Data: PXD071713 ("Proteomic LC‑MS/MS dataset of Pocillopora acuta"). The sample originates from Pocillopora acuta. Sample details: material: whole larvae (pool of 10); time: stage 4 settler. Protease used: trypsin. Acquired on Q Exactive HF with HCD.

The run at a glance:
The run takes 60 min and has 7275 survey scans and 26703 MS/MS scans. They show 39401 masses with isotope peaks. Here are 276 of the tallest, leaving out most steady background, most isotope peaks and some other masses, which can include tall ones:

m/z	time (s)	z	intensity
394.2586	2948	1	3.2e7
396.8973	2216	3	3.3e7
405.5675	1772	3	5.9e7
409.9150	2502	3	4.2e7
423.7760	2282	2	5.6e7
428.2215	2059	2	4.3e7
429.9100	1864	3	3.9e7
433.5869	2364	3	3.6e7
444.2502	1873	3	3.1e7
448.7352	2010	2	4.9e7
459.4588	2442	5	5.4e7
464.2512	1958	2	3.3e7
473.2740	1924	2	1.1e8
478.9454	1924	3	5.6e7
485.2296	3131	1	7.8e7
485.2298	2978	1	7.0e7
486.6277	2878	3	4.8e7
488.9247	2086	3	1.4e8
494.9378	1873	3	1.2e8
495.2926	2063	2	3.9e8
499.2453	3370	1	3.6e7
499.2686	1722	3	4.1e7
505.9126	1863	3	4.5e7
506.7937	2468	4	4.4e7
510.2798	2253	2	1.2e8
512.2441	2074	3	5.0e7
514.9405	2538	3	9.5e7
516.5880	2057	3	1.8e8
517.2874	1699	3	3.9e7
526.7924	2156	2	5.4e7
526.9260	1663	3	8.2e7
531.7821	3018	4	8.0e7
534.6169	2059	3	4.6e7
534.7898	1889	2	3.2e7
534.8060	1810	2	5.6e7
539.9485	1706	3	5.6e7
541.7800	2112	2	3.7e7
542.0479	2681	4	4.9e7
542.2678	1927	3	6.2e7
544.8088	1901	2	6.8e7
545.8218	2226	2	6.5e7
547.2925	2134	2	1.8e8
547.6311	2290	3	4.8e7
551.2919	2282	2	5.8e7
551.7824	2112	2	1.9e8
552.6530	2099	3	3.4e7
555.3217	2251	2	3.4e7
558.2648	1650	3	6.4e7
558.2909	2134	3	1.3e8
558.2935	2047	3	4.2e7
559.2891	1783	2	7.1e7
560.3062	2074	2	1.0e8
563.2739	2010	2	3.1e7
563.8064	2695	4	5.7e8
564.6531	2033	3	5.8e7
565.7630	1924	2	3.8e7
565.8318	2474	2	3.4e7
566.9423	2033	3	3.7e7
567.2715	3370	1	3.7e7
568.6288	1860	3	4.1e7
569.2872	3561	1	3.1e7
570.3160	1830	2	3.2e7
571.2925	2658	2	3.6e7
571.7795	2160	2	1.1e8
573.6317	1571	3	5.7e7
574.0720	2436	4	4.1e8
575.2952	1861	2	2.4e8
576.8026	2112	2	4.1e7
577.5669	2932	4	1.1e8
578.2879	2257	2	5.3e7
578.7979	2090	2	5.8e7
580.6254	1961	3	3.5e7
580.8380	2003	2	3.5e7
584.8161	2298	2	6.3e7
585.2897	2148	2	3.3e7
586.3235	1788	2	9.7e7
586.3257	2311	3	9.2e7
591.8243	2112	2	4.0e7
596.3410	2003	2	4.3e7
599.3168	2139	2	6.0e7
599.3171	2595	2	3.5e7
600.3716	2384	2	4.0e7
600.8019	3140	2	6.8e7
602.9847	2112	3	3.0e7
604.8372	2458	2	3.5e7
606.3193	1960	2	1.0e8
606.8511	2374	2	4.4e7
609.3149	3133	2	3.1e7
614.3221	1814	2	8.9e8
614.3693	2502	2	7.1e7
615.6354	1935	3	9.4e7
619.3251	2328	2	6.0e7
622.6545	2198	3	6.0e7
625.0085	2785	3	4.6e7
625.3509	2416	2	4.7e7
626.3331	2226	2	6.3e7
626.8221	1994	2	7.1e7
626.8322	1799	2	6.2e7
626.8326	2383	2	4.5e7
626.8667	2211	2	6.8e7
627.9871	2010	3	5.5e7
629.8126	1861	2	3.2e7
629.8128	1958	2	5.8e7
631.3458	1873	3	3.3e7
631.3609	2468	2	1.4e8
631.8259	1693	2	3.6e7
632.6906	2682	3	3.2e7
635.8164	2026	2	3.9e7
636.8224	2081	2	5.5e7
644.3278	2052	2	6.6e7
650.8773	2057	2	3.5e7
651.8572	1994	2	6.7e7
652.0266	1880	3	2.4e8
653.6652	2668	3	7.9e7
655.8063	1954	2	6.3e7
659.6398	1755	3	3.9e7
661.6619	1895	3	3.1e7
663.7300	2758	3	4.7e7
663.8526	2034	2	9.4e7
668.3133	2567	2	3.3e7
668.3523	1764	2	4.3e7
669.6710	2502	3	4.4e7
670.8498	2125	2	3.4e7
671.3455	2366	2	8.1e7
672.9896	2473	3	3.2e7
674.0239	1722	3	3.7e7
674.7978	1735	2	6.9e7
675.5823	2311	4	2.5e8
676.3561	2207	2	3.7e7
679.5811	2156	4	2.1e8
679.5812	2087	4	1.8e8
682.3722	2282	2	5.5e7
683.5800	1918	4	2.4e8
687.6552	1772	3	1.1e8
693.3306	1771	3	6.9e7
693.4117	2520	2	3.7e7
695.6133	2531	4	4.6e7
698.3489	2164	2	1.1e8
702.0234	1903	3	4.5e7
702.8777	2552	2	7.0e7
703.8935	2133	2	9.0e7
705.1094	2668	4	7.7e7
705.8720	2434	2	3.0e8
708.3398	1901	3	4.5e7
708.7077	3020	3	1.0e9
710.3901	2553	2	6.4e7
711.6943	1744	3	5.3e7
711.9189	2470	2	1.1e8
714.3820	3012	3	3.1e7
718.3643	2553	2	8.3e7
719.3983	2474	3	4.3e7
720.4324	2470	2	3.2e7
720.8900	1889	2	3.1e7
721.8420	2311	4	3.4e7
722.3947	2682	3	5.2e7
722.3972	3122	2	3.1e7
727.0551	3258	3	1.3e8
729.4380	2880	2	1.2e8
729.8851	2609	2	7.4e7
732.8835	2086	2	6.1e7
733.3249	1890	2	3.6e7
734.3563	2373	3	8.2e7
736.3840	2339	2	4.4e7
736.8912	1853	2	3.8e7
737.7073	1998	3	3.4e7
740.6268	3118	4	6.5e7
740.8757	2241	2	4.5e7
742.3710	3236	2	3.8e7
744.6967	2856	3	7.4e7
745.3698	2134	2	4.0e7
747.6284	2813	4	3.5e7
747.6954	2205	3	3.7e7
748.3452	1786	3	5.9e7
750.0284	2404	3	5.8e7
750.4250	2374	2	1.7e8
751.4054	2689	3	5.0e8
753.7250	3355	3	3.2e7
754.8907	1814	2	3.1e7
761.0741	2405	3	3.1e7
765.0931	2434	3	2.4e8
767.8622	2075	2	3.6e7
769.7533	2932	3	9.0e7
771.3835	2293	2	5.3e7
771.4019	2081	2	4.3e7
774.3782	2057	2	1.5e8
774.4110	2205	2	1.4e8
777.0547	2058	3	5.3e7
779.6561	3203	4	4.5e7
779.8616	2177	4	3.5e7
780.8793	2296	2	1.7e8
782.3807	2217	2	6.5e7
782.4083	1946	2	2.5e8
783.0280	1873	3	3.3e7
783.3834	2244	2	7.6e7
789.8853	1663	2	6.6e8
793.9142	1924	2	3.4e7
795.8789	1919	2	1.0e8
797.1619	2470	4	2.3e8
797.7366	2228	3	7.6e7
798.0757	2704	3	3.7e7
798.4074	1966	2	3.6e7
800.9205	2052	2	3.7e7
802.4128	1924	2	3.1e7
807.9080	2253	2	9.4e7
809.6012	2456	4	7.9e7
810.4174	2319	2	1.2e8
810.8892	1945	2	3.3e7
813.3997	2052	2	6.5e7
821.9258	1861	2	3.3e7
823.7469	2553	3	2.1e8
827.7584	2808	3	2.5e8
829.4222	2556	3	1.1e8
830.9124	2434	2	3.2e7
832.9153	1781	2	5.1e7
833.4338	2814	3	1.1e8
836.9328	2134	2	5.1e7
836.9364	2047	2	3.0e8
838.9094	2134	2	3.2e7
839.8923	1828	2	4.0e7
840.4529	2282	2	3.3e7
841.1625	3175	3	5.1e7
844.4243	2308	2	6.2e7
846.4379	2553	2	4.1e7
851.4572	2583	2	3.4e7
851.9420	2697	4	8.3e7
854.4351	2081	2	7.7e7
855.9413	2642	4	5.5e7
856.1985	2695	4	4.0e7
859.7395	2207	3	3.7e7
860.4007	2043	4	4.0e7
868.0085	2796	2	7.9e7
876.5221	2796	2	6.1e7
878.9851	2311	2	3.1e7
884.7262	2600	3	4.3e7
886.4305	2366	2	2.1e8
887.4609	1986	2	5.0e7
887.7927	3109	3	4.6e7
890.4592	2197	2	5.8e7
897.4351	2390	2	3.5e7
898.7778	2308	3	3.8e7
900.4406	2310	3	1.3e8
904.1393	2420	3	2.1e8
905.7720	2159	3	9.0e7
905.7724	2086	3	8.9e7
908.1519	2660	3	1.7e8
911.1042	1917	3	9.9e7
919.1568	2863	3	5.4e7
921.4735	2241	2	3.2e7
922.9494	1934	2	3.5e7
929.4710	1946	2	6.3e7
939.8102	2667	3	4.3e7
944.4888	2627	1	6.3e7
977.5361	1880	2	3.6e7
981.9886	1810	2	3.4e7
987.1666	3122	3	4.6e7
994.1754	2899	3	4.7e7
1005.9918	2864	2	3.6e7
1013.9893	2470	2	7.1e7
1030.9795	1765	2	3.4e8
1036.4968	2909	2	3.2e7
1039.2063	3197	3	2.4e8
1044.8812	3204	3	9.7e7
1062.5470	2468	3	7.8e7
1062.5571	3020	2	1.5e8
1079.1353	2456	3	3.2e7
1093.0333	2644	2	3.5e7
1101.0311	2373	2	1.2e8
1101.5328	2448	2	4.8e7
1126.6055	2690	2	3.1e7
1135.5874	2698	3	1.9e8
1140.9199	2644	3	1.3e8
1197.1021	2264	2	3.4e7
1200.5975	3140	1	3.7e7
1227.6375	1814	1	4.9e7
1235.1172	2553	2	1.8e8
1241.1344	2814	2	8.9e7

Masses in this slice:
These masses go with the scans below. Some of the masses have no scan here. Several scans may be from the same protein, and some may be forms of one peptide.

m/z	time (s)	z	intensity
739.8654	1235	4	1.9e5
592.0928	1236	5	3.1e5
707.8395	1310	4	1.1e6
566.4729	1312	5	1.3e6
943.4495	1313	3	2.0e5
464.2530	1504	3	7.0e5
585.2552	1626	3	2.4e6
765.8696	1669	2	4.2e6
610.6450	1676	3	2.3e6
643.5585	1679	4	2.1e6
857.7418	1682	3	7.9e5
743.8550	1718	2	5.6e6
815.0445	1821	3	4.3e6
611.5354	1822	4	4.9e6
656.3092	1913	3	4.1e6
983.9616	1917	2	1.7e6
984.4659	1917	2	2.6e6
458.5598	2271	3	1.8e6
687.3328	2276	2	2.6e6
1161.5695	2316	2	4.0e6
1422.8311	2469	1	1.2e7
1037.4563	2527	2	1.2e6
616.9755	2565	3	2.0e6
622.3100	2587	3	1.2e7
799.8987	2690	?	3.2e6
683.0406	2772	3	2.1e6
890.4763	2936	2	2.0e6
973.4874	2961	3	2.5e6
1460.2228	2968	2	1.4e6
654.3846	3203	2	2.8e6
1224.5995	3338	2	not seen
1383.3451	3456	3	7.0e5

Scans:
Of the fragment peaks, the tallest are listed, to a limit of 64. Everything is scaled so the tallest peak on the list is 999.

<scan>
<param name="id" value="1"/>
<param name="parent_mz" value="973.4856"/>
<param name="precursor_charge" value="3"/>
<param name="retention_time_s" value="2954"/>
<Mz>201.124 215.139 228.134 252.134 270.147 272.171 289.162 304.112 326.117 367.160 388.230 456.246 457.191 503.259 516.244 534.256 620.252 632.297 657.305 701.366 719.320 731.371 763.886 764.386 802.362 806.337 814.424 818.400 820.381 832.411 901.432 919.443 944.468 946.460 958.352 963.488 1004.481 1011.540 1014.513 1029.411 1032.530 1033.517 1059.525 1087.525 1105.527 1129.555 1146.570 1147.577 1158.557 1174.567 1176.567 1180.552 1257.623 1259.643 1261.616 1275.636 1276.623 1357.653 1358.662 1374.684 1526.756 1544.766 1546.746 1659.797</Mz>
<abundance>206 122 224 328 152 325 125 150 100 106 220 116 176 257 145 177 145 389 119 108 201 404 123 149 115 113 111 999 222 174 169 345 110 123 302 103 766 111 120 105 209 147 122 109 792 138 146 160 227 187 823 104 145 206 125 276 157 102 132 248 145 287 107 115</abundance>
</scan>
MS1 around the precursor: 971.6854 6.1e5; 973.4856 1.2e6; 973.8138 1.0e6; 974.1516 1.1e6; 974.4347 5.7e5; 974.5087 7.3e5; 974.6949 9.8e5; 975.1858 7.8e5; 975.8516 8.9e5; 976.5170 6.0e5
Top hit: LSPTEEYVLNLDPATVATWSVEDVNR
Reliability: 99%
Alternatives: none close
Interpreted peaks:
m/z 201.124: b2
m/z 228.134: LN internal
m/z 252.134: y4^2
m/z 270.147: PAT internal
m/z 289.162: y2
m/z 388.230: y3
m/z 456.246: LNLD internal
m/z 457.191: PTEE internal
m/z 503.259: y4
m/z 632.297: y5
m/z 657.305: b6
m/z 731.371: y6
m/z 763.886: y14-H2O^2
m/z 764.386: y14-H2O^2+i
m/z 802.362: b7-H2O
m/z 818.400: y7
m/z 820.381: b7
m/z 901.432: b8-H2O
m/z 919.443: b8
m/z 1004.481: y8
m/z 1014.513: b9-H2O
m/z 1032.530: b9
m/z 1087.525: y9-H2O
m/z 1105.527: y9
m/z 1146.570: b10
m/z 1147.577: b10+i
m/z 1158.557: y10-H2O
m/z 1176.567: y10
m/z 1257.623: y11-H2O
m/z 1259.643: b11
m/z 1275.636: y11
m/z 1357.653: b12-NH3
m/z 1358.662: y12-H2O
m/z 1374.684: b12
m/z 1526.756: y14-H2O
m/z 1544.766: y14
m/z 1659.797: y15

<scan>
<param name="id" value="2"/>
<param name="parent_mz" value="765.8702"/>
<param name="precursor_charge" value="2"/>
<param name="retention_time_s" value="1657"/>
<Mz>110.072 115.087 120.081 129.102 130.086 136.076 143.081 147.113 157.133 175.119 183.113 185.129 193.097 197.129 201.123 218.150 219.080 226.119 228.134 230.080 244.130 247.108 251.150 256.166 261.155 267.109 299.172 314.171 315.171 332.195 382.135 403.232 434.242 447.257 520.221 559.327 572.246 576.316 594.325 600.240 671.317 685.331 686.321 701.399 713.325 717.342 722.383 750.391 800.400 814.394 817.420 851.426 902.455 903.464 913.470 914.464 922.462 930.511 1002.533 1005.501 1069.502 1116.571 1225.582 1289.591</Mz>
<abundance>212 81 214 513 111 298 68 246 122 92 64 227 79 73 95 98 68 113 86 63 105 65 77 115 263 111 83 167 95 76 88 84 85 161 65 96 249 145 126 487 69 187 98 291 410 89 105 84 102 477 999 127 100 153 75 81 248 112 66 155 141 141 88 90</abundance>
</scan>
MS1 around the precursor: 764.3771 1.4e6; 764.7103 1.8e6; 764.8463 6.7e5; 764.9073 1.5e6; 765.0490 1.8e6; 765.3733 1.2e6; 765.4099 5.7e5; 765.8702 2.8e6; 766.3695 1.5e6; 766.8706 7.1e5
Top hit: AGLGYM(+15.99)AEQFSVNK
Reliability: 99%
Alternatives: none close
Interpreted peaks:
m/z 120.081: imm(F)
m/z 129.102: y1-H2O
m/z 130.086: y1-NH3
m/z 136.076: imm(Y)
m/z 147.113: y1
m/z 228.134: GLG internal
m/z 244.130: y2-NH3
m/z 261.155: y2
m/z 299.172: b4
m/z 447.257: y4
m/z 576.316: y5-H2O
m/z 594.325: y5
m/z 722.383: y6
m/z 851.426: y7
m/z 922.462: y8
m/z 1005.501: y9-CH4SO
m/z 1069.502: y9
m/z 1225.582: y11-CH4SO
m/z 1289.591: y11

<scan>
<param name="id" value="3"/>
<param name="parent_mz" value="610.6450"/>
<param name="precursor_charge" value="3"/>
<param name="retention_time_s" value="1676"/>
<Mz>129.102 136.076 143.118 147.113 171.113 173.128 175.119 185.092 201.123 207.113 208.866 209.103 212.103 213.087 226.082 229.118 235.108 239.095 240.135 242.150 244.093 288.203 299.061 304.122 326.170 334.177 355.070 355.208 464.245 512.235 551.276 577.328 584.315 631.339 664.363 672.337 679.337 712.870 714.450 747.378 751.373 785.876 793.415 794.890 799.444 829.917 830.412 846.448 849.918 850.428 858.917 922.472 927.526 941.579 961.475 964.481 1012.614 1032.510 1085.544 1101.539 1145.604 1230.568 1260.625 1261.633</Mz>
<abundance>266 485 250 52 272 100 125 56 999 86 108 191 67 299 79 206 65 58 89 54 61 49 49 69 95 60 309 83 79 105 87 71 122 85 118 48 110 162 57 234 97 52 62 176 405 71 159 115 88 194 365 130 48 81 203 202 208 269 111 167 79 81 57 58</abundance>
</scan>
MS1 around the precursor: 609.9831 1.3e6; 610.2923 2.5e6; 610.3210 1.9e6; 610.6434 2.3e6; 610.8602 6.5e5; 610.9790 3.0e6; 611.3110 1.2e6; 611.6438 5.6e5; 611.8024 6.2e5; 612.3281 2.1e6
Top hit: IGASGTLEHNWSLSTTR
Reliability: 99%
Alternatives: none close
Interpreted peaks:
m/z 143.118: a2
m/z 171.113: b2
m/z 175.119: y1
m/z 242.150: b3
m/z 464.245: y4
m/z 551.276: y9^2
m/z 577.328: y5
m/z 664.363: y6
m/z 672.337: y11^2
m/z 751.373: y13^2
m/z 785.876: y14-H2O^2
m/z 794.890: y14^2
m/z 830.412: y15^2
m/z 849.918: y16-H2O^2
m/z 858.917: y16^2
m/z 964.481: y8
m/z 1101.539: y9
m/z 1230.568: y10

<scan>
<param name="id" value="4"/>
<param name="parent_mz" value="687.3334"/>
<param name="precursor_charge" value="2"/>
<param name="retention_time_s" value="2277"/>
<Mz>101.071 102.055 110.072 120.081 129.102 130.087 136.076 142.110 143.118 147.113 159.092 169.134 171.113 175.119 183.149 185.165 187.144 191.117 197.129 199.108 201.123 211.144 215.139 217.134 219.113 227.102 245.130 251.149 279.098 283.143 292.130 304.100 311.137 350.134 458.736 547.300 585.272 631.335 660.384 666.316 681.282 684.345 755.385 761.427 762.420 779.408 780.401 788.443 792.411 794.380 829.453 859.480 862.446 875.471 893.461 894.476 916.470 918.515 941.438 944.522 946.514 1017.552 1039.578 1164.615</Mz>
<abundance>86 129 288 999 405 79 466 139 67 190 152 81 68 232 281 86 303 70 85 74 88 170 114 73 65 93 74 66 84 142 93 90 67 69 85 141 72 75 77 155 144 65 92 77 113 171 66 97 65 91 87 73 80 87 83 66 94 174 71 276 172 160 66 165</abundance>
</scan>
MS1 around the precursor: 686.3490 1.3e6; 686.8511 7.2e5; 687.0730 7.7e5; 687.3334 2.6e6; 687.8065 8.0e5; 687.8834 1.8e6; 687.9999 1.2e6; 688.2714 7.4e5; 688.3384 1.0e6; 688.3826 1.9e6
Top hit: FYFHLGDAFTR
Reliability: 98%
Alternatives: none close
Interpreted peaks:
m/z 110.072: imm(H)
m/z 120.081: imm(F)
m/z 136.076: imm(Y)
m/z 175.119: y1
m/z 283.143: a2
m/z 311.137: b2
m/z 458.736: y8^2
m/z 666.316: y6
m/z 779.408: y7
m/z 916.470: y8
Likely co-fragmented peptide: LPFASAQIGPAFR [z=2] - b2 211.144, y5 547.300, y6 660.384, y7 788.443, y8 859.480, y9 946.514, y10 1017.552, y11 1164.615

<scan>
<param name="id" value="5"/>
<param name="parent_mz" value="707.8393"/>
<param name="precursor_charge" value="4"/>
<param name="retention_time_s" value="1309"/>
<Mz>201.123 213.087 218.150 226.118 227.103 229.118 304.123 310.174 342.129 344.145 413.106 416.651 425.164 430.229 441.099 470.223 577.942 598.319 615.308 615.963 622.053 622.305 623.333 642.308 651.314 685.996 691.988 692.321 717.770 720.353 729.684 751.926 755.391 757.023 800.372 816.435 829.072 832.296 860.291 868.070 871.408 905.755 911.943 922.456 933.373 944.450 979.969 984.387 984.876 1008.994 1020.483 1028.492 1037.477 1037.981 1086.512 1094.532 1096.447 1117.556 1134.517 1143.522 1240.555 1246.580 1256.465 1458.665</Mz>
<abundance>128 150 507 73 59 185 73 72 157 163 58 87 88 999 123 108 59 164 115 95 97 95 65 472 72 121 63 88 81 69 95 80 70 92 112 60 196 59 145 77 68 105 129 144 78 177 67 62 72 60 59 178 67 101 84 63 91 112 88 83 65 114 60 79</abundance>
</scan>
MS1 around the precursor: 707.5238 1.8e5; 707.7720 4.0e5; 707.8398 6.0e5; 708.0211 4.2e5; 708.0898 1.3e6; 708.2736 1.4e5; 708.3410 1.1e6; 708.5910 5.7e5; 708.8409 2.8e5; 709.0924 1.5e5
Top hit: IDDPEDKKPEDWDKPQHIPDPDAK
Reliability: 90%
Alternatives: none close
Interpreted peaks:
m/z 201.123: a2
m/z 213.087: DP internal
m/z 218.150: y2
m/z 226.118: PQ internal
m/z 227.103: PE internal
m/z 229.118: b2
m/z 342.129: DPE internal
m/z 344.145: b3
m/z 425.164: PDPD internal
m/z 430.229: y4
m/z 470.223: PEDK internal
m/z 598.319: PEDKK internal
m/z 622.053: y21^4
m/z 622.305: y21^4+i
m/z 623.333: y11^2
m/z 642.308: y6
m/z 691.988: b17^3
m/z 692.321: b17^3+i
m/z 729.684: b18^3
m/z 755.391: y7
m/z 800.372: b20^3
m/z 829.072: y21^3
m/z 905.755: y23^3
m/z 944.450: y16^2
m/z 1037.477: b17^2
m/z 1037.981: b17^2+i
m/z 1117.556: y10

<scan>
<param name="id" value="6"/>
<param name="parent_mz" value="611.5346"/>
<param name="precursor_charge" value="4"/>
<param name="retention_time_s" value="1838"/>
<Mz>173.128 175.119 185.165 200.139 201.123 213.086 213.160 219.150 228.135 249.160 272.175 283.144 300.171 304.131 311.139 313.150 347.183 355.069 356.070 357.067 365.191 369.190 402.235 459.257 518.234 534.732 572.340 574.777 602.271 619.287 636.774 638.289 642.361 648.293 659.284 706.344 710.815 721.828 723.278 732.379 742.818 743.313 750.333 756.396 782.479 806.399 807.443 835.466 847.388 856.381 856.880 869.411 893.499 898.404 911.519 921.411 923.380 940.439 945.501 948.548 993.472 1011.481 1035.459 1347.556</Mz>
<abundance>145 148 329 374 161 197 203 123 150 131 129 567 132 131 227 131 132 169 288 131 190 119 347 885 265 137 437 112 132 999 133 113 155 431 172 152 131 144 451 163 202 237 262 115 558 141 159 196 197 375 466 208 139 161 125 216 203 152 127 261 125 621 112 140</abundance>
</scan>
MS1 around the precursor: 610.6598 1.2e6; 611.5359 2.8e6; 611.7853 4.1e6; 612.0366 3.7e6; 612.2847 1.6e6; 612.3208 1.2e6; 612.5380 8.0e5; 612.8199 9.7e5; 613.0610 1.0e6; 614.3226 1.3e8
Top hit: NIHGDTPYHIM(+15.99)FGPDIC(+57.02)GPGTK
Reliability: 99%
Alternatives: none close
Interpreted peaks:
m/z 200.139: a2
m/z 228.135: b2
m/z 311.139: b6-NH3^2
m/z 313.150: GPGT internal
m/z 347.183: b3-H2O
m/z 365.191: b3
m/z 402.235: y4
m/z 459.257: y5
m/z 518.234: b9^2
m/z 574.777: b10^2
m/z 619.287: y6
m/z 638.289: b6
m/z 648.293: b11^2
m/z 721.828: b12^2
m/z 732.379: y7
m/z 750.333: b13^2
m/z 847.388: y8
m/z 856.381: b15^2
m/z 856.880: b15^2+i
m/z 898.404: b8
m/z 1035.459: b9

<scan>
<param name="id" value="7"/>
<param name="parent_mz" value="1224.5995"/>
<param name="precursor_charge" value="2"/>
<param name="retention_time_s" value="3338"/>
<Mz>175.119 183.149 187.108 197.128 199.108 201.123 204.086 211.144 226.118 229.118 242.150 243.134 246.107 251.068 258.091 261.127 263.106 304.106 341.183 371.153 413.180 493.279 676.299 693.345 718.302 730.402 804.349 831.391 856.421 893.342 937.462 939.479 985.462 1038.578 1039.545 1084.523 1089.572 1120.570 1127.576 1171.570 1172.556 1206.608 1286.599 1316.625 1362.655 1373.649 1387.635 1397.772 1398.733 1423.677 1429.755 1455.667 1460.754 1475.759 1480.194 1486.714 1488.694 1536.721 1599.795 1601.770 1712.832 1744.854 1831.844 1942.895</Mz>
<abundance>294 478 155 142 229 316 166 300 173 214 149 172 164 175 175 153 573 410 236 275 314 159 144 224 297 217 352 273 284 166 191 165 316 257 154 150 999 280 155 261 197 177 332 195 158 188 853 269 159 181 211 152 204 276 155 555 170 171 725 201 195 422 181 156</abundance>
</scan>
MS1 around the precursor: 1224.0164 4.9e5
Top hit: SGTIFDNILVTDSVEYAEQFAK isolated at M+1
Reliability: 65%
Alternatives: SGTIFDN(+0.98)ILVTDSVEYAEQFAK 25%
Either deamidation, or the instrument picked a heavier isotope.
Interpreted peaks, assuming the first:
m/z 201.123: y2-NH3
m/z 246.107: b3
m/z 341.183: b4-H2O
m/z 493.279: y4
m/z 693.345: y6
m/z 718.302: b7-NH3
m/z 831.391: b8-NH3
m/z 856.421: y7
m/z 985.462: y8
m/z 1084.523: y9
m/z 1171.570: y10
m/z 1286.599: y11
m/z 1387.635: y12
m/z 1486.714: y13
m/z 1599.795: y14

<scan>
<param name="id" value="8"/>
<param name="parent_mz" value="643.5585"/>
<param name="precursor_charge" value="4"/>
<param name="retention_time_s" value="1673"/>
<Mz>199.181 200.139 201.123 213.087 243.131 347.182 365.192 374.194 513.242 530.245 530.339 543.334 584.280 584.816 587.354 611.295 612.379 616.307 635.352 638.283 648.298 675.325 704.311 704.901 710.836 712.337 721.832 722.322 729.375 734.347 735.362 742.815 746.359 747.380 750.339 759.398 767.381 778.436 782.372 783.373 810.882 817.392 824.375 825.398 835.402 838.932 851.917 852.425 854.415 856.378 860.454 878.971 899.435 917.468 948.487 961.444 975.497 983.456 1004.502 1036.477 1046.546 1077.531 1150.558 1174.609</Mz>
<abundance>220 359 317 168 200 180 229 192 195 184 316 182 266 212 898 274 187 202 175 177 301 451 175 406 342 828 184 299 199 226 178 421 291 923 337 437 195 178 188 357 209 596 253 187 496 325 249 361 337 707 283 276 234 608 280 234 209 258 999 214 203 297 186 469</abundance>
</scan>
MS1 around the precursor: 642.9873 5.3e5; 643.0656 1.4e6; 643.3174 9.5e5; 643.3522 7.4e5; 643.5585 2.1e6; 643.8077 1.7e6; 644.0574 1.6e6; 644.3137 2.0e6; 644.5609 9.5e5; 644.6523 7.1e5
Compared with scan 6, this peptide measures about 128.10 Da heavier. The peaks in common include scan 6's b3, b6, b11^2, b12^2, b13^2 and b15^2. Moved by the same mass: that scan's y4 to 530.339 (y5 here), y5 to 587.354 (y6 here), y6 to 747.380 (y7 here), y8 to 975.497 (y9 here).
Top hit: NIHGDTPYHIM(+15.99)FGPDIC(+57.02)GPGTKK
Reliability: 99%
Alternatives: none close
Interpreted peaks:
m/z 200.139: a2
m/z 347.182: b3-H2O
m/z 365.192: b3
m/z 374.194: y7^2
m/z 530.339: y5
m/z 587.354: y6
m/z 638.283: b6
m/z 648.298: b11^2
m/z 712.337: y13^2
m/z 721.832: b12^2
m/z 729.375: y7-H2O
m/z 747.380: y7
m/z 750.339: b13^2
m/z 856.378: b15^2
m/z 860.454: y8
m/z 975.497: y9

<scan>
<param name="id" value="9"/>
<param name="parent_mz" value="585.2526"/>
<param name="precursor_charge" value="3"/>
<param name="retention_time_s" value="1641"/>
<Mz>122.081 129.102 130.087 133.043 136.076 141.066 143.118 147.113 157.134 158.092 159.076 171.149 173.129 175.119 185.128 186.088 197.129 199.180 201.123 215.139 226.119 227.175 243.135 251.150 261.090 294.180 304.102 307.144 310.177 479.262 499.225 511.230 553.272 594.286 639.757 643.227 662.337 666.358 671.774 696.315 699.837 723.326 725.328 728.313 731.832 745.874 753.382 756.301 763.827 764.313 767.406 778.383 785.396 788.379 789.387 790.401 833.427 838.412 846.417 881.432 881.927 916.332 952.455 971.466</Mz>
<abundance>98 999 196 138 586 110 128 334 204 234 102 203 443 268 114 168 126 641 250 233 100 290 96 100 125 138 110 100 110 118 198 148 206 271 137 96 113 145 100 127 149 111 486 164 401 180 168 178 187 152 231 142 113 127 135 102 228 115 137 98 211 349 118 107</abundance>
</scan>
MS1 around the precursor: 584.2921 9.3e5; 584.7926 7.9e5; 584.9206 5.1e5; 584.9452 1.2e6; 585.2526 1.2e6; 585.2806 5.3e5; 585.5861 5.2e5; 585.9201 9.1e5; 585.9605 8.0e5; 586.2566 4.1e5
Top hit: FGNHGC(+57.02)EGGLMDNAFK
Reliability: 90%
Alternatives: none close
Interpreted peaks:
m/z 129.102: y1-H2O
m/z 130.087: y1-NH3
m/z 133.043: imm(C(cam))
m/z 147.113: y1
m/z 294.180: y2
m/z 479.262: y4
m/z 594.286: y5
m/z 725.328: y6
m/z 838.412: y7
m/z 916.332: b9
m/z 952.455: y9

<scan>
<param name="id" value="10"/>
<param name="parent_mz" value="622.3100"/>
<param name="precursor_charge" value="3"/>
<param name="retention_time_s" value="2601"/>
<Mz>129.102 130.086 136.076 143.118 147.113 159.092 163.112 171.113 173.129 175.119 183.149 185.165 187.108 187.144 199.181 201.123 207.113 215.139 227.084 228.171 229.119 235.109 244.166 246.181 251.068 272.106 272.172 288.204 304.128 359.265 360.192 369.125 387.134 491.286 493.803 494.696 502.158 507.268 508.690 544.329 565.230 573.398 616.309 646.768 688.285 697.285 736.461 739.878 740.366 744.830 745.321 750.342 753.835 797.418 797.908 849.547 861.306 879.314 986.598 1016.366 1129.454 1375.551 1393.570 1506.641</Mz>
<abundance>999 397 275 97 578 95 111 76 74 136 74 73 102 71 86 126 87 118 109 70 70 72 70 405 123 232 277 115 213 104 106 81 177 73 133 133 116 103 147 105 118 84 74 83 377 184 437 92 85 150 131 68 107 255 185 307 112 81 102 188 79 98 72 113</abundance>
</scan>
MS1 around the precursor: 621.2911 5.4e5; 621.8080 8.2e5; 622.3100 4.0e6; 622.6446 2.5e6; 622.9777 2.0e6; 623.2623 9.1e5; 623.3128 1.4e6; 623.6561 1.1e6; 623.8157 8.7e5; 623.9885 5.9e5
Top hit: C(+39.99)KDDEFTHLYTLIVK
Reliability: 75%
Alternatives: something else 25%
Interpreted peaks:
m/z 129.102: y1-H2O
m/z 130.086: y1-NH3
m/z 136.076: imm(Y)
m/z 147.113: y1
m/z 187.144: TL-CO internal
m/z 215.139: TL internal
m/z 228.171: y2-H2O
m/z 246.181: y2
m/z 272.106: b2
m/z 359.265: y3
m/z 369.125: b3-H2O
m/z 387.134: b3
m/z 491.286: LYTL internal
m/z 493.803: y8^2
m/z 502.158: b4
m/z 508.690: b8^2
m/z 544.329: y9^2
m/z 565.230: b9^2
m/z 573.398: y5
m/z 616.309: parent-H2O^3
m/z 646.768: b10^2
m/z 688.285: b11-H2O^2
m/z 697.285: b11^2
m/z 736.461: y6
m/z 744.830: b12-H2O^2
m/z 745.321: b12-NH3^2
m/z 753.835: b12^2
m/z 797.418: y13^2
m/z 849.547: y7
m/z 861.306: b7-H2O
m/z 879.314: b7
m/z 986.598: y8
m/z 1016.366: b8
m/z 1129.454: b9
m/z 1375.551: b11-H2O
m/z 1393.570: b11
m/z 1506.641: b12

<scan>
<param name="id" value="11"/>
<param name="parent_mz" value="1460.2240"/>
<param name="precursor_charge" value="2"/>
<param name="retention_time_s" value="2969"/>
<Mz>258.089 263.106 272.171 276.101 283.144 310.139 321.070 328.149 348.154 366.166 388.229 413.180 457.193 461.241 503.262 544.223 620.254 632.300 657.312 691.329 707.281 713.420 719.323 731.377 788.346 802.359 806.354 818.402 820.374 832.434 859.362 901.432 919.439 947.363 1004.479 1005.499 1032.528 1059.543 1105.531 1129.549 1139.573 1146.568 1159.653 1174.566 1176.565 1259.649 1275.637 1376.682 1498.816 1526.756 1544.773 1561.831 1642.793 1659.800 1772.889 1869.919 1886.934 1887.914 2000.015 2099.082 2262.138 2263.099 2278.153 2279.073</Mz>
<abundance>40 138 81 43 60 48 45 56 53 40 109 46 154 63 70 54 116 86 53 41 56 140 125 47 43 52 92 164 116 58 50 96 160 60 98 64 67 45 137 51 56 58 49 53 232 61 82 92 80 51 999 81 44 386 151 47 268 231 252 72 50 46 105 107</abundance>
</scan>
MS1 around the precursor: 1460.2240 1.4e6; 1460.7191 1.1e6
Top hit: LSPTEEYVLNLDPATVATWSVEDVNR isolated at M+1
Reliability: 99%
Alternatives: none close
Interpreted peaks:
m/z 310.139: PTE-H2O internal
m/z 328.149: PTE internal
m/z 388.229: y3
m/z 457.193: PTEE internal
m/z 503.262: y4
m/z 620.254: PTEEY internal
m/z 632.300: y5
m/z 657.312: b6
m/z 719.323: PTEEYV internal
m/z 731.377: y6
m/z 802.359: b7-H2O
m/z 818.402: y7
m/z 820.374: b7
m/z 901.432: b8-H2O
m/z 919.439: b8
m/z 1004.479: y8
m/z 1032.528: b9
m/z 1105.531: y9
m/z 1129.549: b10-NH3
m/z 1146.568: b10
m/z 1176.565: y10
m/z 1259.649: b11
m/z 1275.637: y11
m/z 1376.682: y12
m/z 1526.756: y14-H2O
m/z 1544.773: y14
m/z 1642.793: y15-NH3
m/z 1659.800: y15
m/z 1772.889: y16
m/z 1869.919: y17-NH3
m/z 1886.934: y17
m/z 2000.015: y18
m/z 2099.082: y19
m/z 2262.138: y20

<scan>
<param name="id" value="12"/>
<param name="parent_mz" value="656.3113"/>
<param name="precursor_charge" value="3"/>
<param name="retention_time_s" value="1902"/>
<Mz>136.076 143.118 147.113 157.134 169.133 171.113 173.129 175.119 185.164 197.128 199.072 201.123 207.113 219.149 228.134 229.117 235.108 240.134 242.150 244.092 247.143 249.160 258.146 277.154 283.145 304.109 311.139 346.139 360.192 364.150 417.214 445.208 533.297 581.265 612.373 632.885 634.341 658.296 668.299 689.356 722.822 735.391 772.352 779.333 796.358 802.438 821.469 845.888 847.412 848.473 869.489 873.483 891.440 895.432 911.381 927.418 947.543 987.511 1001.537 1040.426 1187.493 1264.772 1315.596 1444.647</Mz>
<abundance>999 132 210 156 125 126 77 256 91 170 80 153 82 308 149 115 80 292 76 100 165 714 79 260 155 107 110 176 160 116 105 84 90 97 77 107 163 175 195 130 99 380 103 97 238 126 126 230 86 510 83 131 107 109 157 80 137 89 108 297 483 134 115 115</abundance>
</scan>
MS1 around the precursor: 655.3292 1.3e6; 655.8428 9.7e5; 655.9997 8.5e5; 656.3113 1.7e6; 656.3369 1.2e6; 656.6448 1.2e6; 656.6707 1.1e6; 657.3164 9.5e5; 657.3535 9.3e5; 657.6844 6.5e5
Top hit: IYFVEKFEDQSYQDR
Reliability: 99%
Alternatives: none close
Interpreted peaks:
m/z 136.076: imm(Y)
m/z 175.119: y1
m/z 201.123: VE-CO internal
m/z 219.149: FV-CO internal
m/z 229.117: VE internal
m/z 240.134: EK-H2O internal
m/z 244.092: DQ internal
m/z 247.143: FV internal
m/z 249.160: a2
m/z 258.146: EK internal
m/z 277.154: b2
m/z 283.145: YF-CO internal
m/z 311.139: YF internal
m/z 581.265: y4
m/z 658.296: y10^2
m/z 668.299: y5
m/z 722.822: y11^2
m/z 772.352: y12^2
m/z 779.333: y6-NH3
m/z 796.358: y6
m/z 845.888: y13^2
m/z 911.381: y7
m/z 927.418: y14^2
m/z 1040.426: y8
m/z 1187.493: y9
m/z 1315.596: y10
m/z 1444.647: y11

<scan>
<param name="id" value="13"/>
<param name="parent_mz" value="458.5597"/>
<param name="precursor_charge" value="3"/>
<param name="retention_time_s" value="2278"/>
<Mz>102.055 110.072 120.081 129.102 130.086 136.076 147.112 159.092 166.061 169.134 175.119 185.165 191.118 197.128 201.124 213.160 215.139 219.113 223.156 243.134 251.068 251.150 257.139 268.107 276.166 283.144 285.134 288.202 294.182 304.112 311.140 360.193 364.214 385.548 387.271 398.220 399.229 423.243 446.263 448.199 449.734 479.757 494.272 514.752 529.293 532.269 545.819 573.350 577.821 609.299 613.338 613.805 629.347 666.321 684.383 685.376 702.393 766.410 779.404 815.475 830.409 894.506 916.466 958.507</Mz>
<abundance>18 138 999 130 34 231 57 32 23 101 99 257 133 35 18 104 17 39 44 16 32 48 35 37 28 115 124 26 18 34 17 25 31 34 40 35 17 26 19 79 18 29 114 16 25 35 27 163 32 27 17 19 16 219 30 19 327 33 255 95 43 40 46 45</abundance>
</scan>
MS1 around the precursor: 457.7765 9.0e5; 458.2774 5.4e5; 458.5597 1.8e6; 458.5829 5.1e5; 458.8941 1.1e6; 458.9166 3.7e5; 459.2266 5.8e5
The same neutral mass as scan 4, at another charge and at about the same time. Shared peaks include scan 4's b2, y1, y6, y7 and y8.
Top hit: FYFHLGDAFTR
Reliability: 99%
Alternatives: none close
Interpreted peaks:
m/z 110.072: imm(H)
m/z 120.081: imm(F)
m/z 136.076: imm(Y)
m/z 175.119: y1
m/z 191.118: AF-CO internal
m/z 219.113: AF internal
m/z 223.156: HL-CO internal
m/z 251.150: HL internal
m/z 257.139: FH-CO internal
m/z 276.166: y2
m/z 283.144: a2
m/z 285.134: FH internal
m/z 311.140: b2
m/z 398.220: FHL internal
m/z 448.199: YFH internal
m/z 449.734: y8-H2O^2
m/z 494.272: y4
m/z 532.269: y9^2
m/z 609.299: y5
m/z 613.805: y10^2
m/z 666.321: y6
m/z 779.404: y7
m/z 916.466: y8
Likely co-fragmented peptide: VLEWVLR [z=2] - b2 213.160, y2 288.202, y3 387.271, y4 573.350, y5 702.393, y6 815.475

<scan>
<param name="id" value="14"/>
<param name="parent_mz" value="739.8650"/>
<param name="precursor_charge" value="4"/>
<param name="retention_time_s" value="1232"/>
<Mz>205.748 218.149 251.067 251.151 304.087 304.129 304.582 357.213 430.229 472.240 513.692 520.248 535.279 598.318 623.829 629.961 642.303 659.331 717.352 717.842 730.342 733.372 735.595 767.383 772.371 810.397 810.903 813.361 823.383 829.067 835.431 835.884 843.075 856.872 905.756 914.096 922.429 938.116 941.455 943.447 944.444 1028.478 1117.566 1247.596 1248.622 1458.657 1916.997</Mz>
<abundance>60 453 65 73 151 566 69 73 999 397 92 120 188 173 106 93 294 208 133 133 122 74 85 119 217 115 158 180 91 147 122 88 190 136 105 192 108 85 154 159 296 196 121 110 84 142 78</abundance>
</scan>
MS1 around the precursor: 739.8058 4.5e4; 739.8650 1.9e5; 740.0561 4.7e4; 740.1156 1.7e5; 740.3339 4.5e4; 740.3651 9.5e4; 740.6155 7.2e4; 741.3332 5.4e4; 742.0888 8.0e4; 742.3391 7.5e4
Compared with scan 5, this peptide measures about 128.10 Da heavier. The peaks in common include scan 5's y2, y4, y6, y10, y16^2, y21^3 and y23^3. Moved by the same mass, divided by the ion's charge: that scan's b2 to 357.213 (b3 here), b3 to 472.240 (b4 here), b18^3 to 772.371 (b19^3 here), b20^3 to 843.075 (b21^3 here).
Top hit: KIDDPEDKKPEDWDKPQHIPDPDAK
Reliability: 90%
Alternatives: none close
Interpreted peaks:
m/z 218.149: y2
m/z 251.151: HI internal
m/z 357.213: b3
m/z 430.229: y4
m/z 472.240: b4
m/z 535.279: b9^2
m/z 598.318: PEDKK internal
m/z 629.961: y16^3
m/z 642.303: y6
m/z 772.371: b19^3
m/z 813.361: b7
m/z 829.067: y21^3
m/z 843.075: b21^3
m/z 905.756: y23^3
m/z 941.455: b8
m/z 943.447: y24^3
m/z 944.444: y16^2
m/z 1117.566: y10

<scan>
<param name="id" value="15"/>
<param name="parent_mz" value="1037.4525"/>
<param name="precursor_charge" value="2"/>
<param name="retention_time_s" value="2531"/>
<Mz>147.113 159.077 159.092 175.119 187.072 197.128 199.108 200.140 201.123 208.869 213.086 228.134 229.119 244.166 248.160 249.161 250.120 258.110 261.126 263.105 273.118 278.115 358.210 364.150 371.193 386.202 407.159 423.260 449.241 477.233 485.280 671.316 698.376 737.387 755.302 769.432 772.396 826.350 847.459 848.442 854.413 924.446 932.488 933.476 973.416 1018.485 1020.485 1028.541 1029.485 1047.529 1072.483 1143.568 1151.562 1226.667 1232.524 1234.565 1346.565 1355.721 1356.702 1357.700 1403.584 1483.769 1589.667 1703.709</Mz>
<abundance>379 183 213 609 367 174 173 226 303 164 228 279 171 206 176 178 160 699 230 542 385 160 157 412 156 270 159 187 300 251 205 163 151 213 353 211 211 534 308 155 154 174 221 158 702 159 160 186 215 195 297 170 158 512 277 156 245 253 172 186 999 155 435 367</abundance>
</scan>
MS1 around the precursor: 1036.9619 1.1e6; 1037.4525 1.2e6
Top hit: DAALNWGNC(+57.02)VFASC(+57.02)AFDR
Reliability: 99%
Alternatives: none close
Interpreted peaks:
m/z 159.077: a2
m/z 159.092: imm(W)
m/z 175.119: y1
m/z 187.072: b2
m/z 200.140: LN-CO internal
m/z 228.134: LN internal
m/z 258.110: b3
m/z 263.105: FD internal
m/z 273.118: y2-NH3
m/z 371.193: b4
m/z 671.316: b6
m/z 826.350: y7
m/z 973.416: y8
m/z 1072.483: y9
m/z 1232.524: y10
m/z 1346.565: y11
m/z 1403.584: y12
m/z 1589.667: y13
m/z 1703.709: y14

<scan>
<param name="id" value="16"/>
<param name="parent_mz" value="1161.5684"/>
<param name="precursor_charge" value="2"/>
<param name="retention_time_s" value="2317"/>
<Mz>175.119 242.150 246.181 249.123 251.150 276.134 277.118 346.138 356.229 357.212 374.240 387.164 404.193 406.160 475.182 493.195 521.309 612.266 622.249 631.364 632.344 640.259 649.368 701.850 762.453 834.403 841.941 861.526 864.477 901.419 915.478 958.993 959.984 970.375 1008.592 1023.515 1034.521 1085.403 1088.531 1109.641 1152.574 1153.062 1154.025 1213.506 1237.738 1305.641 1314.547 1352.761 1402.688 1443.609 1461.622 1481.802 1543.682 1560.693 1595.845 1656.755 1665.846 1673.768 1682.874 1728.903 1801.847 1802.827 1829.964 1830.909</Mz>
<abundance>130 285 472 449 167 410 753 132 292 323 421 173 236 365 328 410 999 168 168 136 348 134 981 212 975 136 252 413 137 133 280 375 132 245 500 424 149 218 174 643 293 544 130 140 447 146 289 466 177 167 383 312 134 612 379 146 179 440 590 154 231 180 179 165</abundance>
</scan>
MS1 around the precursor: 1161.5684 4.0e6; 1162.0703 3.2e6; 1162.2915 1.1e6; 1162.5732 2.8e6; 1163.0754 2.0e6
Top hit: FEESFSNEDKTFVIQFQVK
Reliability: 99%
Alternatives: none close
Interpreted peaks:
m/z 242.150: IQ internal
m/z 246.181: y2
m/z 249.123: a2
m/z 276.134: QF internal
m/z 277.118: b2
m/z 356.229: y3-H2O
m/z 357.212: y3-NH3
m/z 374.240: y3
m/z 404.193: QFQ internal
m/z 406.160: b3
m/z 475.182: b4-H2O
m/z 493.195: b4
m/z 521.309: y4
m/z 612.266: a5
m/z 622.249: b5-H2O
m/z 632.344: y5-NH3
m/z 640.259: b5
m/z 649.368: y5
m/z 762.453: y6
m/z 841.941: y14^2
m/z 861.526: y7
m/z 901.419: b15^2
m/z 915.478: y15^2
m/z 958.993: y16^2
m/z 970.375: b8
m/z 1008.592: y8
m/z 1023.515: y17^2
m/z 1085.403: b9
m/z 1088.531: b18^2
m/z 1109.641: y9
m/z 1152.574: parent-H2O^2
m/z 1153.062: parent-NH3^2
m/z 1213.506: b10
m/z 1237.738: y10
m/z 1314.547: b11
m/z 1352.761: y11
m/z 1443.609: b12-H2O
m/z 1461.622: b12
m/z 1481.802: y12
m/z 1543.682: b13-NH3
m/z 1560.693: b13
m/z 1595.845: y13
m/z 1656.755: b14-NH3
m/z 1665.846: y14-NH3
m/z 1673.768: b14
m/z 1682.874: y14
m/z 1801.847: b15
m/z 1829.964: y15

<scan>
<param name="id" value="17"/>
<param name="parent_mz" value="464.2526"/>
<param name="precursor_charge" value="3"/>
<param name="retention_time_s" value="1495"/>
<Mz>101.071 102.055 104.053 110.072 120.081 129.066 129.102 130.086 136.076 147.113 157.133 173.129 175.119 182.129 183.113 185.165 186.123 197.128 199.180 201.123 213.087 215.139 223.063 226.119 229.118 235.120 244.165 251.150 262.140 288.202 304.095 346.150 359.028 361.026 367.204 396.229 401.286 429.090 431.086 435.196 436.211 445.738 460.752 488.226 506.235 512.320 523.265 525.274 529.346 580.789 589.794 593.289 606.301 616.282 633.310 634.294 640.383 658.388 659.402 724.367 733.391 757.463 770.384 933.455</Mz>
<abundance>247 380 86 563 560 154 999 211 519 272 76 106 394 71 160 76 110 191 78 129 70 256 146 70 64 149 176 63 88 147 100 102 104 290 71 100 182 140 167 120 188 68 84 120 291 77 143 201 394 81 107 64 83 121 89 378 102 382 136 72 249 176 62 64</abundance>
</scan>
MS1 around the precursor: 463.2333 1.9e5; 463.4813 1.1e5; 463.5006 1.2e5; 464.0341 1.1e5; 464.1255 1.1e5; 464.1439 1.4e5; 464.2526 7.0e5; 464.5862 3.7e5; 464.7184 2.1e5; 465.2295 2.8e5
Top hit: HPEAAQVEQIIR
Reliability: 99%
Alternatives: none close
Interpreted peaks:
m/z 101.071: imm(Q)
m/z 102.055: imm(E)
m/z 110.072: imm(H)
m/z 175.119: y1
m/z 235.120: b2
m/z 288.202: y2
m/z 346.150: b3-H2O
m/z 401.286: y3
m/z 435.196: b4
m/z 488.226: b5-H2O
m/z 506.235: b5
m/z 512.320: y4-NH3
m/z 529.346: y4
m/z 606.301: a6
m/z 616.282: b6-H2O
m/z 634.294: b6
m/z 640.383: y5-H2O
m/z 658.388: y5
m/z 757.463: y6

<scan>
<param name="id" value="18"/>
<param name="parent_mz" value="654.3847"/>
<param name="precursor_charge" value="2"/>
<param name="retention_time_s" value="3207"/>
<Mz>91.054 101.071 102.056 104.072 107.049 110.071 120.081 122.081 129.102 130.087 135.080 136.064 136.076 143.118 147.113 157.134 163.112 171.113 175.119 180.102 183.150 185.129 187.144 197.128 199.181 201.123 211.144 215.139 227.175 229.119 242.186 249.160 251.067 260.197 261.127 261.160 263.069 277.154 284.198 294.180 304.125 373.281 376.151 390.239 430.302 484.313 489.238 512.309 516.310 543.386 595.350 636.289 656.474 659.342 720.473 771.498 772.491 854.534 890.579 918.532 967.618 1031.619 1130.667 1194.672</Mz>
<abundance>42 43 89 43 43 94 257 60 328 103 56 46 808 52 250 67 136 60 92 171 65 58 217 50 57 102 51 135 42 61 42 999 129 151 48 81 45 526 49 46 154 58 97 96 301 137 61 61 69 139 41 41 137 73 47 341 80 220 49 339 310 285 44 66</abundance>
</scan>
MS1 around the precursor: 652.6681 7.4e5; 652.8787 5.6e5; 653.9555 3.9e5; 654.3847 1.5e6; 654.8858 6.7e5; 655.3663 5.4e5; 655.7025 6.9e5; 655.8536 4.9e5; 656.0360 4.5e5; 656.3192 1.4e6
Top hit: LYLM(+15.99)DLIGLLK
Reliability: 99%
Alternatives: none close
Interpreted peaks:
m/z 129.102: y1-H2O
m/z 130.087: y1-NH3
m/z 136.076: imm(Y)
m/z 143.118: IG-CO internal
m/z 147.113: y1
m/z 171.113: IG internal
m/z 199.181: LI-CO internal
m/z 201.123: DL-CO internal
m/z 227.175: LI internal
m/z 229.119: DL internal
m/z 242.186: y2-H2O
m/z 249.160: a2
m/z 260.197: y2
m/z 261.127: LM(+15.99) internal
m/z 263.069: M(+15.99)D internal
m/z 277.154: b2
m/z 284.198: LIG internal
m/z 373.281: y3
m/z 376.151: LM(+15.99)D internal
m/z 390.239: b3
m/z 430.302: y4
m/z 484.313: y9-CH4SO^2
m/z 489.238: LM(+15.99)DL internal
m/z 516.310: y9^2
m/z 543.386: y5
m/z 656.474: y6
m/z 771.498: y7
m/z 854.534: y8-CH4SO
m/z 918.532: y8
m/z 967.618: y9-CH4SO
m/z 1031.619: y9
m/z 1194.672: y10

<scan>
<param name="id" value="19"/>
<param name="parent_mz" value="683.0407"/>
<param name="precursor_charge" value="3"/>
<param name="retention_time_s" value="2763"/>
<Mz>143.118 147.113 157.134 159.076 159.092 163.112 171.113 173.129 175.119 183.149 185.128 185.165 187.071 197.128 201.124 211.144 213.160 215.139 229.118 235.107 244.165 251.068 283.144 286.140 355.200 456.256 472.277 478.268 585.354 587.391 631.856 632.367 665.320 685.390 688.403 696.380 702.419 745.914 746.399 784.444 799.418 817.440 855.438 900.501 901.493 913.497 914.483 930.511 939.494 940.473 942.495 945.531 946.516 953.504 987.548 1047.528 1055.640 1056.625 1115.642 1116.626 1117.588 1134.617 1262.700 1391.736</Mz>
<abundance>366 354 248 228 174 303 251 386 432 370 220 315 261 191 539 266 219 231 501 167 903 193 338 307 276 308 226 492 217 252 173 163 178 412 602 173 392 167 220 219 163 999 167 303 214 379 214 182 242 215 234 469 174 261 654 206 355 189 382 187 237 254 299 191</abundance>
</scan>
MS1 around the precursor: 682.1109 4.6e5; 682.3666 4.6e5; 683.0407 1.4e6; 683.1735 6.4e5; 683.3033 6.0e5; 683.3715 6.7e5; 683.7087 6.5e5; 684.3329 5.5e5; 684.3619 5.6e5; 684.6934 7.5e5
Top hit: KTGLDAVVEFGIDDSLLVR
Reliability: 99%
Alternatives: none close
Interpreted peaks:
m/z 175.119: y1
m/z 286.140: GLD internal
m/z 587.391: y5
m/z 685.390: b7
m/z 702.419: y6
m/z 817.440: y7
m/z 913.497: b9
m/z 987.548: y9
m/z 1117.588: b11
m/z 1134.617: y10

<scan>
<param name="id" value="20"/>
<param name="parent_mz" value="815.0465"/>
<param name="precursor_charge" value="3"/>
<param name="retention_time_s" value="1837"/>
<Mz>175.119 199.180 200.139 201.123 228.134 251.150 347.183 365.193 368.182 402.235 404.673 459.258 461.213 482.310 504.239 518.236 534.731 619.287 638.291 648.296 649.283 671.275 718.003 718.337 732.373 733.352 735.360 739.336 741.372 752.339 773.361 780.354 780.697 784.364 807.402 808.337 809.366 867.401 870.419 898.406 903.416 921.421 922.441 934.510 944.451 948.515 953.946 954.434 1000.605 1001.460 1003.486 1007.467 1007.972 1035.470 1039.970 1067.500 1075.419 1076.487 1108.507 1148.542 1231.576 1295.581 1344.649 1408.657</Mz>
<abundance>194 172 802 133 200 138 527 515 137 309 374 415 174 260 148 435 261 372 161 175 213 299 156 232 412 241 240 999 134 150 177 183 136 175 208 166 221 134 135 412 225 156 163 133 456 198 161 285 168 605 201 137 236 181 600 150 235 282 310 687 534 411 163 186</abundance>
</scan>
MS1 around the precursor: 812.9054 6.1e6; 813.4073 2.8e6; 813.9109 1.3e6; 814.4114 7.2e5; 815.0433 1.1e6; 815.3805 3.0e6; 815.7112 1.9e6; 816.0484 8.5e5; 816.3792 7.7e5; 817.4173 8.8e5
Same neutral mass as scan 6, in a different charge state and at about the same time. The peaks in common include scan 6's b8, b9, b9^2, b11^2, y4, y5, y6 and y7.
Top hit: NIHGDTPYHIM(+15.99)FGPDIC(+57.02)GPGTK
Reliability: 99%
Alternatives: none close
Interpreted peaks:
m/z 200.139: a2
m/z 228.134: b2
m/z 251.150: IH internal
m/z 347.183: b3-H2O
m/z 365.193: b3
m/z 402.235: y4
m/z 459.258: y5
m/z 518.236: b9^2
m/z 619.287: y6
m/z 638.291: b6
m/z 648.296: b11^2
m/z 732.373: y7
m/z 739.336: y20^3
m/z 773.361: y14^2
m/z 809.366: parent-NH3^3
m/z 898.406: b8
m/z 903.416: y16^2
m/z 944.451: y9
m/z 953.946: y17^2
m/z 1001.460: y10
m/z 1007.467: a9
m/z 1007.972: y19-CH4SO^2
m/z 1035.470: b9
m/z 1039.970: y19^2
m/z 1108.507: y20^2
m/z 1148.542: b10
m/z 1231.576: y12-CH4SO
m/z 1295.581: b11
m/z 1408.657: y13

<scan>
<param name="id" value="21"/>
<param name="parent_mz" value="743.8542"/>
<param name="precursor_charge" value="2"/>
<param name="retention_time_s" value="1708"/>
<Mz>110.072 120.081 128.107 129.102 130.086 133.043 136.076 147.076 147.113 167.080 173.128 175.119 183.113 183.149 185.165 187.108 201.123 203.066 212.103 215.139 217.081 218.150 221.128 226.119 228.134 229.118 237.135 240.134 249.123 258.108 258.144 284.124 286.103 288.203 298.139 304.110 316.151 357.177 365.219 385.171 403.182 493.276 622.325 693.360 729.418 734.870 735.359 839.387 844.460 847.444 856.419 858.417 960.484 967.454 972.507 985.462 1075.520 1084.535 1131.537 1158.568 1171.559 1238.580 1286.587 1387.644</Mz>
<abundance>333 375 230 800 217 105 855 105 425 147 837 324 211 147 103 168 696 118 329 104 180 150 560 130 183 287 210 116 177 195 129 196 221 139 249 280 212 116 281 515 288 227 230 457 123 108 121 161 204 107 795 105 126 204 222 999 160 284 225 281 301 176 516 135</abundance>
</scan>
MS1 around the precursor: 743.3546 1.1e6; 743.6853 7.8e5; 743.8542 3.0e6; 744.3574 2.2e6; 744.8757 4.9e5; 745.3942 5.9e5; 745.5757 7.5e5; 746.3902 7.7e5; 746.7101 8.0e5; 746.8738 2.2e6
Top hit: VTDSVEYAEQFAK
Reliability: 99%
Alternatives: none close
Interpreted peaks:
m/z 120.081: imm(F)
m/z 129.102: y1-H2O
m/z 130.086: y1-NH3
m/z 136.076: imm(Y)
m/z 147.113: y1
m/z 173.128: a2
m/z 183.113: b2-H2O
m/z 187.108: SV internal
m/z 201.123: b2
m/z 203.066: DS internal
m/z 217.081: TD internal
m/z 218.150: y2
m/z 229.118: VE internal
m/z 258.108: EQ internal
m/z 298.139: b3-H2O
m/z 316.151: b3
m/z 365.219: y3
m/z 385.171: b4-H2O
m/z 403.182: b4
m/z 493.276: y4
m/z 622.325: y5
m/z 693.360: y6
m/z 839.387: y7-NH3
m/z 856.419: y7
m/z 967.454: y8-H2O
m/z 985.462: y8
m/z 1084.535: y9
m/z 1171.559: y10
m/z 1286.587: y11
m/z 1387.644: y12

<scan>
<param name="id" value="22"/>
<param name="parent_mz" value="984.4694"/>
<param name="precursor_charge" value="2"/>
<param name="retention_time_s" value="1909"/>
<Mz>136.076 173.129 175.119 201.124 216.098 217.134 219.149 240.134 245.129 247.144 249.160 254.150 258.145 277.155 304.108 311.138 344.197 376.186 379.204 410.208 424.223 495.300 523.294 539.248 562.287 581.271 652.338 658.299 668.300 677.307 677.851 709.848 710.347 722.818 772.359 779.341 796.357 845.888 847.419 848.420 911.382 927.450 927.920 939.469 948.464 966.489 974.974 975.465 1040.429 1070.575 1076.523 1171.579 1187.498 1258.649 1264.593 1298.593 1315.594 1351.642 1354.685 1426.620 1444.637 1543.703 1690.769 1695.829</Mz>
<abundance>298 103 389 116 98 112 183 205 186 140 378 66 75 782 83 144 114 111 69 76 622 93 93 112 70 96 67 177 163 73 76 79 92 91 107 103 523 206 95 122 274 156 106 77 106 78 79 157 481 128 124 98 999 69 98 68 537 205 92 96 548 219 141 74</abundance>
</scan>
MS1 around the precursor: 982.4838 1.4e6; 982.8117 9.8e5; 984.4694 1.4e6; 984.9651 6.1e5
Top hit: IYFVEKFEDQSYQDR isolated at M+1
Reliability: 99%
Alternatives: none close
Interpreted peaks:
m/z 136.076: imm(Y)
m/z 175.119: y1
m/z 216.098: QS internal
m/z 219.149: FV-CO internal
m/z 240.134: EK-H2O internal
m/z 247.144: FV internal
m/z 249.160: a2
m/z 258.145: EK internal
m/z 277.155: b2
m/z 311.138: YF internal
m/z 376.186: FVE internal
m/z 410.208: YFV internal
m/z 424.223: b3
m/z 495.300: a4
m/z 523.294: b4
m/z 539.248: YFVE internal
m/z 581.271: y4
m/z 652.338: b5
m/z 658.299: y10^2
m/z 668.300: y5
m/z 722.818: y11^2
m/z 772.359: y12^2
m/z 796.357: y6
m/z 845.888: y13^2
m/z 911.382: y7
m/z 1040.429: y8
m/z 1187.498: y9
m/z 1315.594: y10
m/z 1426.620: y11-H2O
m/z 1444.637: y11
m/z 1543.703: y12
m/z 1690.769: y13

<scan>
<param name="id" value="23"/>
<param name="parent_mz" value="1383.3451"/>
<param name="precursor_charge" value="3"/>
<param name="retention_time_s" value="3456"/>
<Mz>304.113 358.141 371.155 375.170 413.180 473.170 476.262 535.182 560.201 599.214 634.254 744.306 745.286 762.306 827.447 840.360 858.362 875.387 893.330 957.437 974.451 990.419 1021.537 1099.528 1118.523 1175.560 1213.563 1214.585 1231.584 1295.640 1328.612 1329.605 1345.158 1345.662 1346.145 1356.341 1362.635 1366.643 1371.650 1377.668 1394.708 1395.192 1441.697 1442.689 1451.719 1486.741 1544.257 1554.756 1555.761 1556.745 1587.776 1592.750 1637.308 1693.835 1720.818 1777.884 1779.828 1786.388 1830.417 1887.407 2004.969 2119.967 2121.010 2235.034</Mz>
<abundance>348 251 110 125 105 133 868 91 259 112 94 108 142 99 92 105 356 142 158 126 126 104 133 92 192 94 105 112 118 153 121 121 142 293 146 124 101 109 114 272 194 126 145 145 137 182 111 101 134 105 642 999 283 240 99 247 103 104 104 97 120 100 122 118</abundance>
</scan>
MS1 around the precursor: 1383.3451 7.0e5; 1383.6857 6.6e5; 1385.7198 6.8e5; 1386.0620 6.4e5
Top hit: QVM(+15.99)DSGQLVSDALVVELIDDNLGKPEC(+57.02)ANGFLLDGFPR
Reliability: 99%
Alternatives: none close
Interpreted peaks:
m/z 358.141: b3-NH3
m/z 375.170: b3
m/z 473.170: b4-NH3
m/z 476.262: y4
m/z 560.201: b5-NH3
m/z 634.254: b6
m/z 744.306: b7-H2O
m/z 745.286: b7-NH3
m/z 762.306: b7
m/z 858.362: b8-NH3
m/z 875.387: b8
m/z 957.437: b9-NH3
m/z 974.451: b9
m/z 1021.537: y9
m/z 1295.640: y23^2
m/z 1345.158: y24^2
m/z 1345.662: y24^2+i
m/z 1366.643: y12
m/z 1377.668: parent-NH3^3
m/z 1394.708: y25^2
m/z 1441.697: b14-H2O
m/z 1442.689: b14-NH3
m/z 1486.741: y27^2
m/z 1544.257: y28^2
m/z 1555.761: b29-NH3^2
m/z 1587.776: y29^2
m/z 1592.750: y14
m/z 1637.308: y30^2
m/z 1693.835: y31^2
m/z 1720.818: y15
m/z 1777.884: y16
m/z 1786.388: y33^2
m/z 1887.407: y35^2
m/z 2004.969: y18
m/z 2119.967: y19
m/z 2235.034: y20

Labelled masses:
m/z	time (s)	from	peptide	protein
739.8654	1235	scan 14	KIDDPEDKKPEDWDKPQHIPDPDAK	Calreticulin (A0A3M6TB88)
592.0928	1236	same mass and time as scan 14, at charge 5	KIDDPEDKKPEDWDKPQHIPDPDAK	Calreticulin (A0A3M6TB88)
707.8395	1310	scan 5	IDDPEDKKPEDWDKPQHIPDPDAK	Calreticulin (A0A3M6TB88)
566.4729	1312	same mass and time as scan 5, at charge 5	IDDPEDKKPEDWDKPQHIPDPDAK	Calreticulin (A0A3M6TB88)
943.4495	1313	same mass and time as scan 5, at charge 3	IDDPEDKKPEDWDKPQHIPDPDAK	Calreticulin (A0A3M6TB88)
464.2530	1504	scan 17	HPEAAQVEQIIR	SAM domain-containing protein (A0A3M6TD92)
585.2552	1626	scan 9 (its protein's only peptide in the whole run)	FGNHGC(+57.02)EGGLMDNAFK	Cathepsin L (A0AAU9X2X2) (rests on one peptide)
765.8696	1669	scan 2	AGLGYM(+15.99)AEQFSVNK	SAM domain-containing protein (A0A3M6TD92)
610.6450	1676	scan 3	IGASGTLEHNWSLSTTR	Uncharacterized protein (A0A3M6U8G8)
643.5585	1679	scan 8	NIHGDTPYHIM(+15.99)FGPDIC(+57.02)GPGTKK	Calreticulin (A0A3M6TB88)
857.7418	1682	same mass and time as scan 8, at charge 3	NIHGDTPYHIM(+15.99)FGPDIC(+57.02)GPGTKK	Calreticulin (A0A3M6TB88)
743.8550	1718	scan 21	VTDSVEYAEQFAK	Calreticulin (A0A3M6TB88)
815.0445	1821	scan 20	NIHGDTPYHIM(+15.99)FGPDIC(+57.02)GPGTK	Calreticulin (A0A3M6TB88)
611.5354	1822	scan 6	NIHGDTPYHIM(+15.99)FGPDIC(+57.02)GPGTK	Calreticulin (A0A3M6TB88)
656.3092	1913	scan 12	IYFVEKFEDQSYQDR	Calreticulin (A0A3M6TB88)
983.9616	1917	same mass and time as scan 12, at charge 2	IYFVEKFEDQSYQDR	Calreticulin (A0A3M6TB88)
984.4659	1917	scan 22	IYFVEKFEDQSYQDR isolated at M+1	Calreticulin (A0A3M6TB88)
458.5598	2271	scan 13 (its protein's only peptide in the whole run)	FYFHLGDAFTR	Aspartyl/asparaginy/proline hydroxylase domain-containing protein (A0A3M6U2A1) (rests on one peptide)
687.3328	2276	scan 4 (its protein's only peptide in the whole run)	FYFHLGDAFTR	Aspartyl/asparaginy/proline hydroxylase domain-containing protein (A0A3M6U2A1) (rests on one peptide)
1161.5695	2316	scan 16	FEESFSNEDKTFVIQFQVK	Calreticulin (A0A3M6TB88)
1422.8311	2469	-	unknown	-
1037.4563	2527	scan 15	DAALNWGNC(+57.02)VFASC(+57.02)AFDR	Uncharacterized protein (A0A3M6U8G8)
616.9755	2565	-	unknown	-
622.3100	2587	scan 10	C(+39.99)KDDEFTHLYTLIVK (uncertain)	Calreticulin (A0A3M6TB88), if the peptide is right
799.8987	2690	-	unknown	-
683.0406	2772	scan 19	KTGLDAVVEFGIDDSLLVR	Adenylate kinase (A0A3M6TCQ4)
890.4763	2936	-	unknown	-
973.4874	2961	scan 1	LSPTEEYVLNLDPATVATWSVEDVNR	SAM domain-containing protein (A0A3M6TD92)
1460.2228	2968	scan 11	LSPTEEYVLNLDPATVATWSVEDVNR isolated at M+1	SAM domain-containing protein (A0A3M6TD92)
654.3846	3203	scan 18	LYLM(+15.99)DLIGLLK	SAM domain-containing protein (A0A3M6TD92)
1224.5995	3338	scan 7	SGTIFDNILVTDSVEYAEQFAK isolated at M+1 (uncertain)	Calreticulin (A0A3M6TB88)
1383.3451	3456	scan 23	QVM(+15.99)DSGQLVSDALVVELIDDNLGKPEC(+57.02)ANGFLLDGFPR	Adenylate kinase (A0A3M6TCQ4)

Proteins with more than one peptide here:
- Scans 1, 2, 11, 17 and 18: 4 peptides of SAM domain-containing protein (pdam_00017898, A0A3M6TD92, Pocillopora damicornis). These scans cover residues 35-60, 66-79, 105-115 and 243-254 of its 266 residues.
- Scans 3 and 15: 2 peptides of Uncharacterized protein (pdam_00013932, A0A3M6U8G8, Pocillopora damicornis). These scans cover residues 38-55 and 225-241 of its 1161 residues.
- Scans 5, 6, 7, 8, 12, 14, 16, 20, 21 and 22: 8 peptides of Calreticulin (pdam_00005910, A0A3M6TB88, Pocillopora damicornis). These scans cover residues 22-36, 82-100, 123-145, 226-250 and 325-346 of its 439 residues. Scan 10 may belong here too.
- Scans 19 and 23: 2 peptides of Adenylate kinase (pdam_00022864, A0A3M6TCQ4, Pocillopora damicornis). These scans cover residues 90-127 and 143-161 of its 262 residues.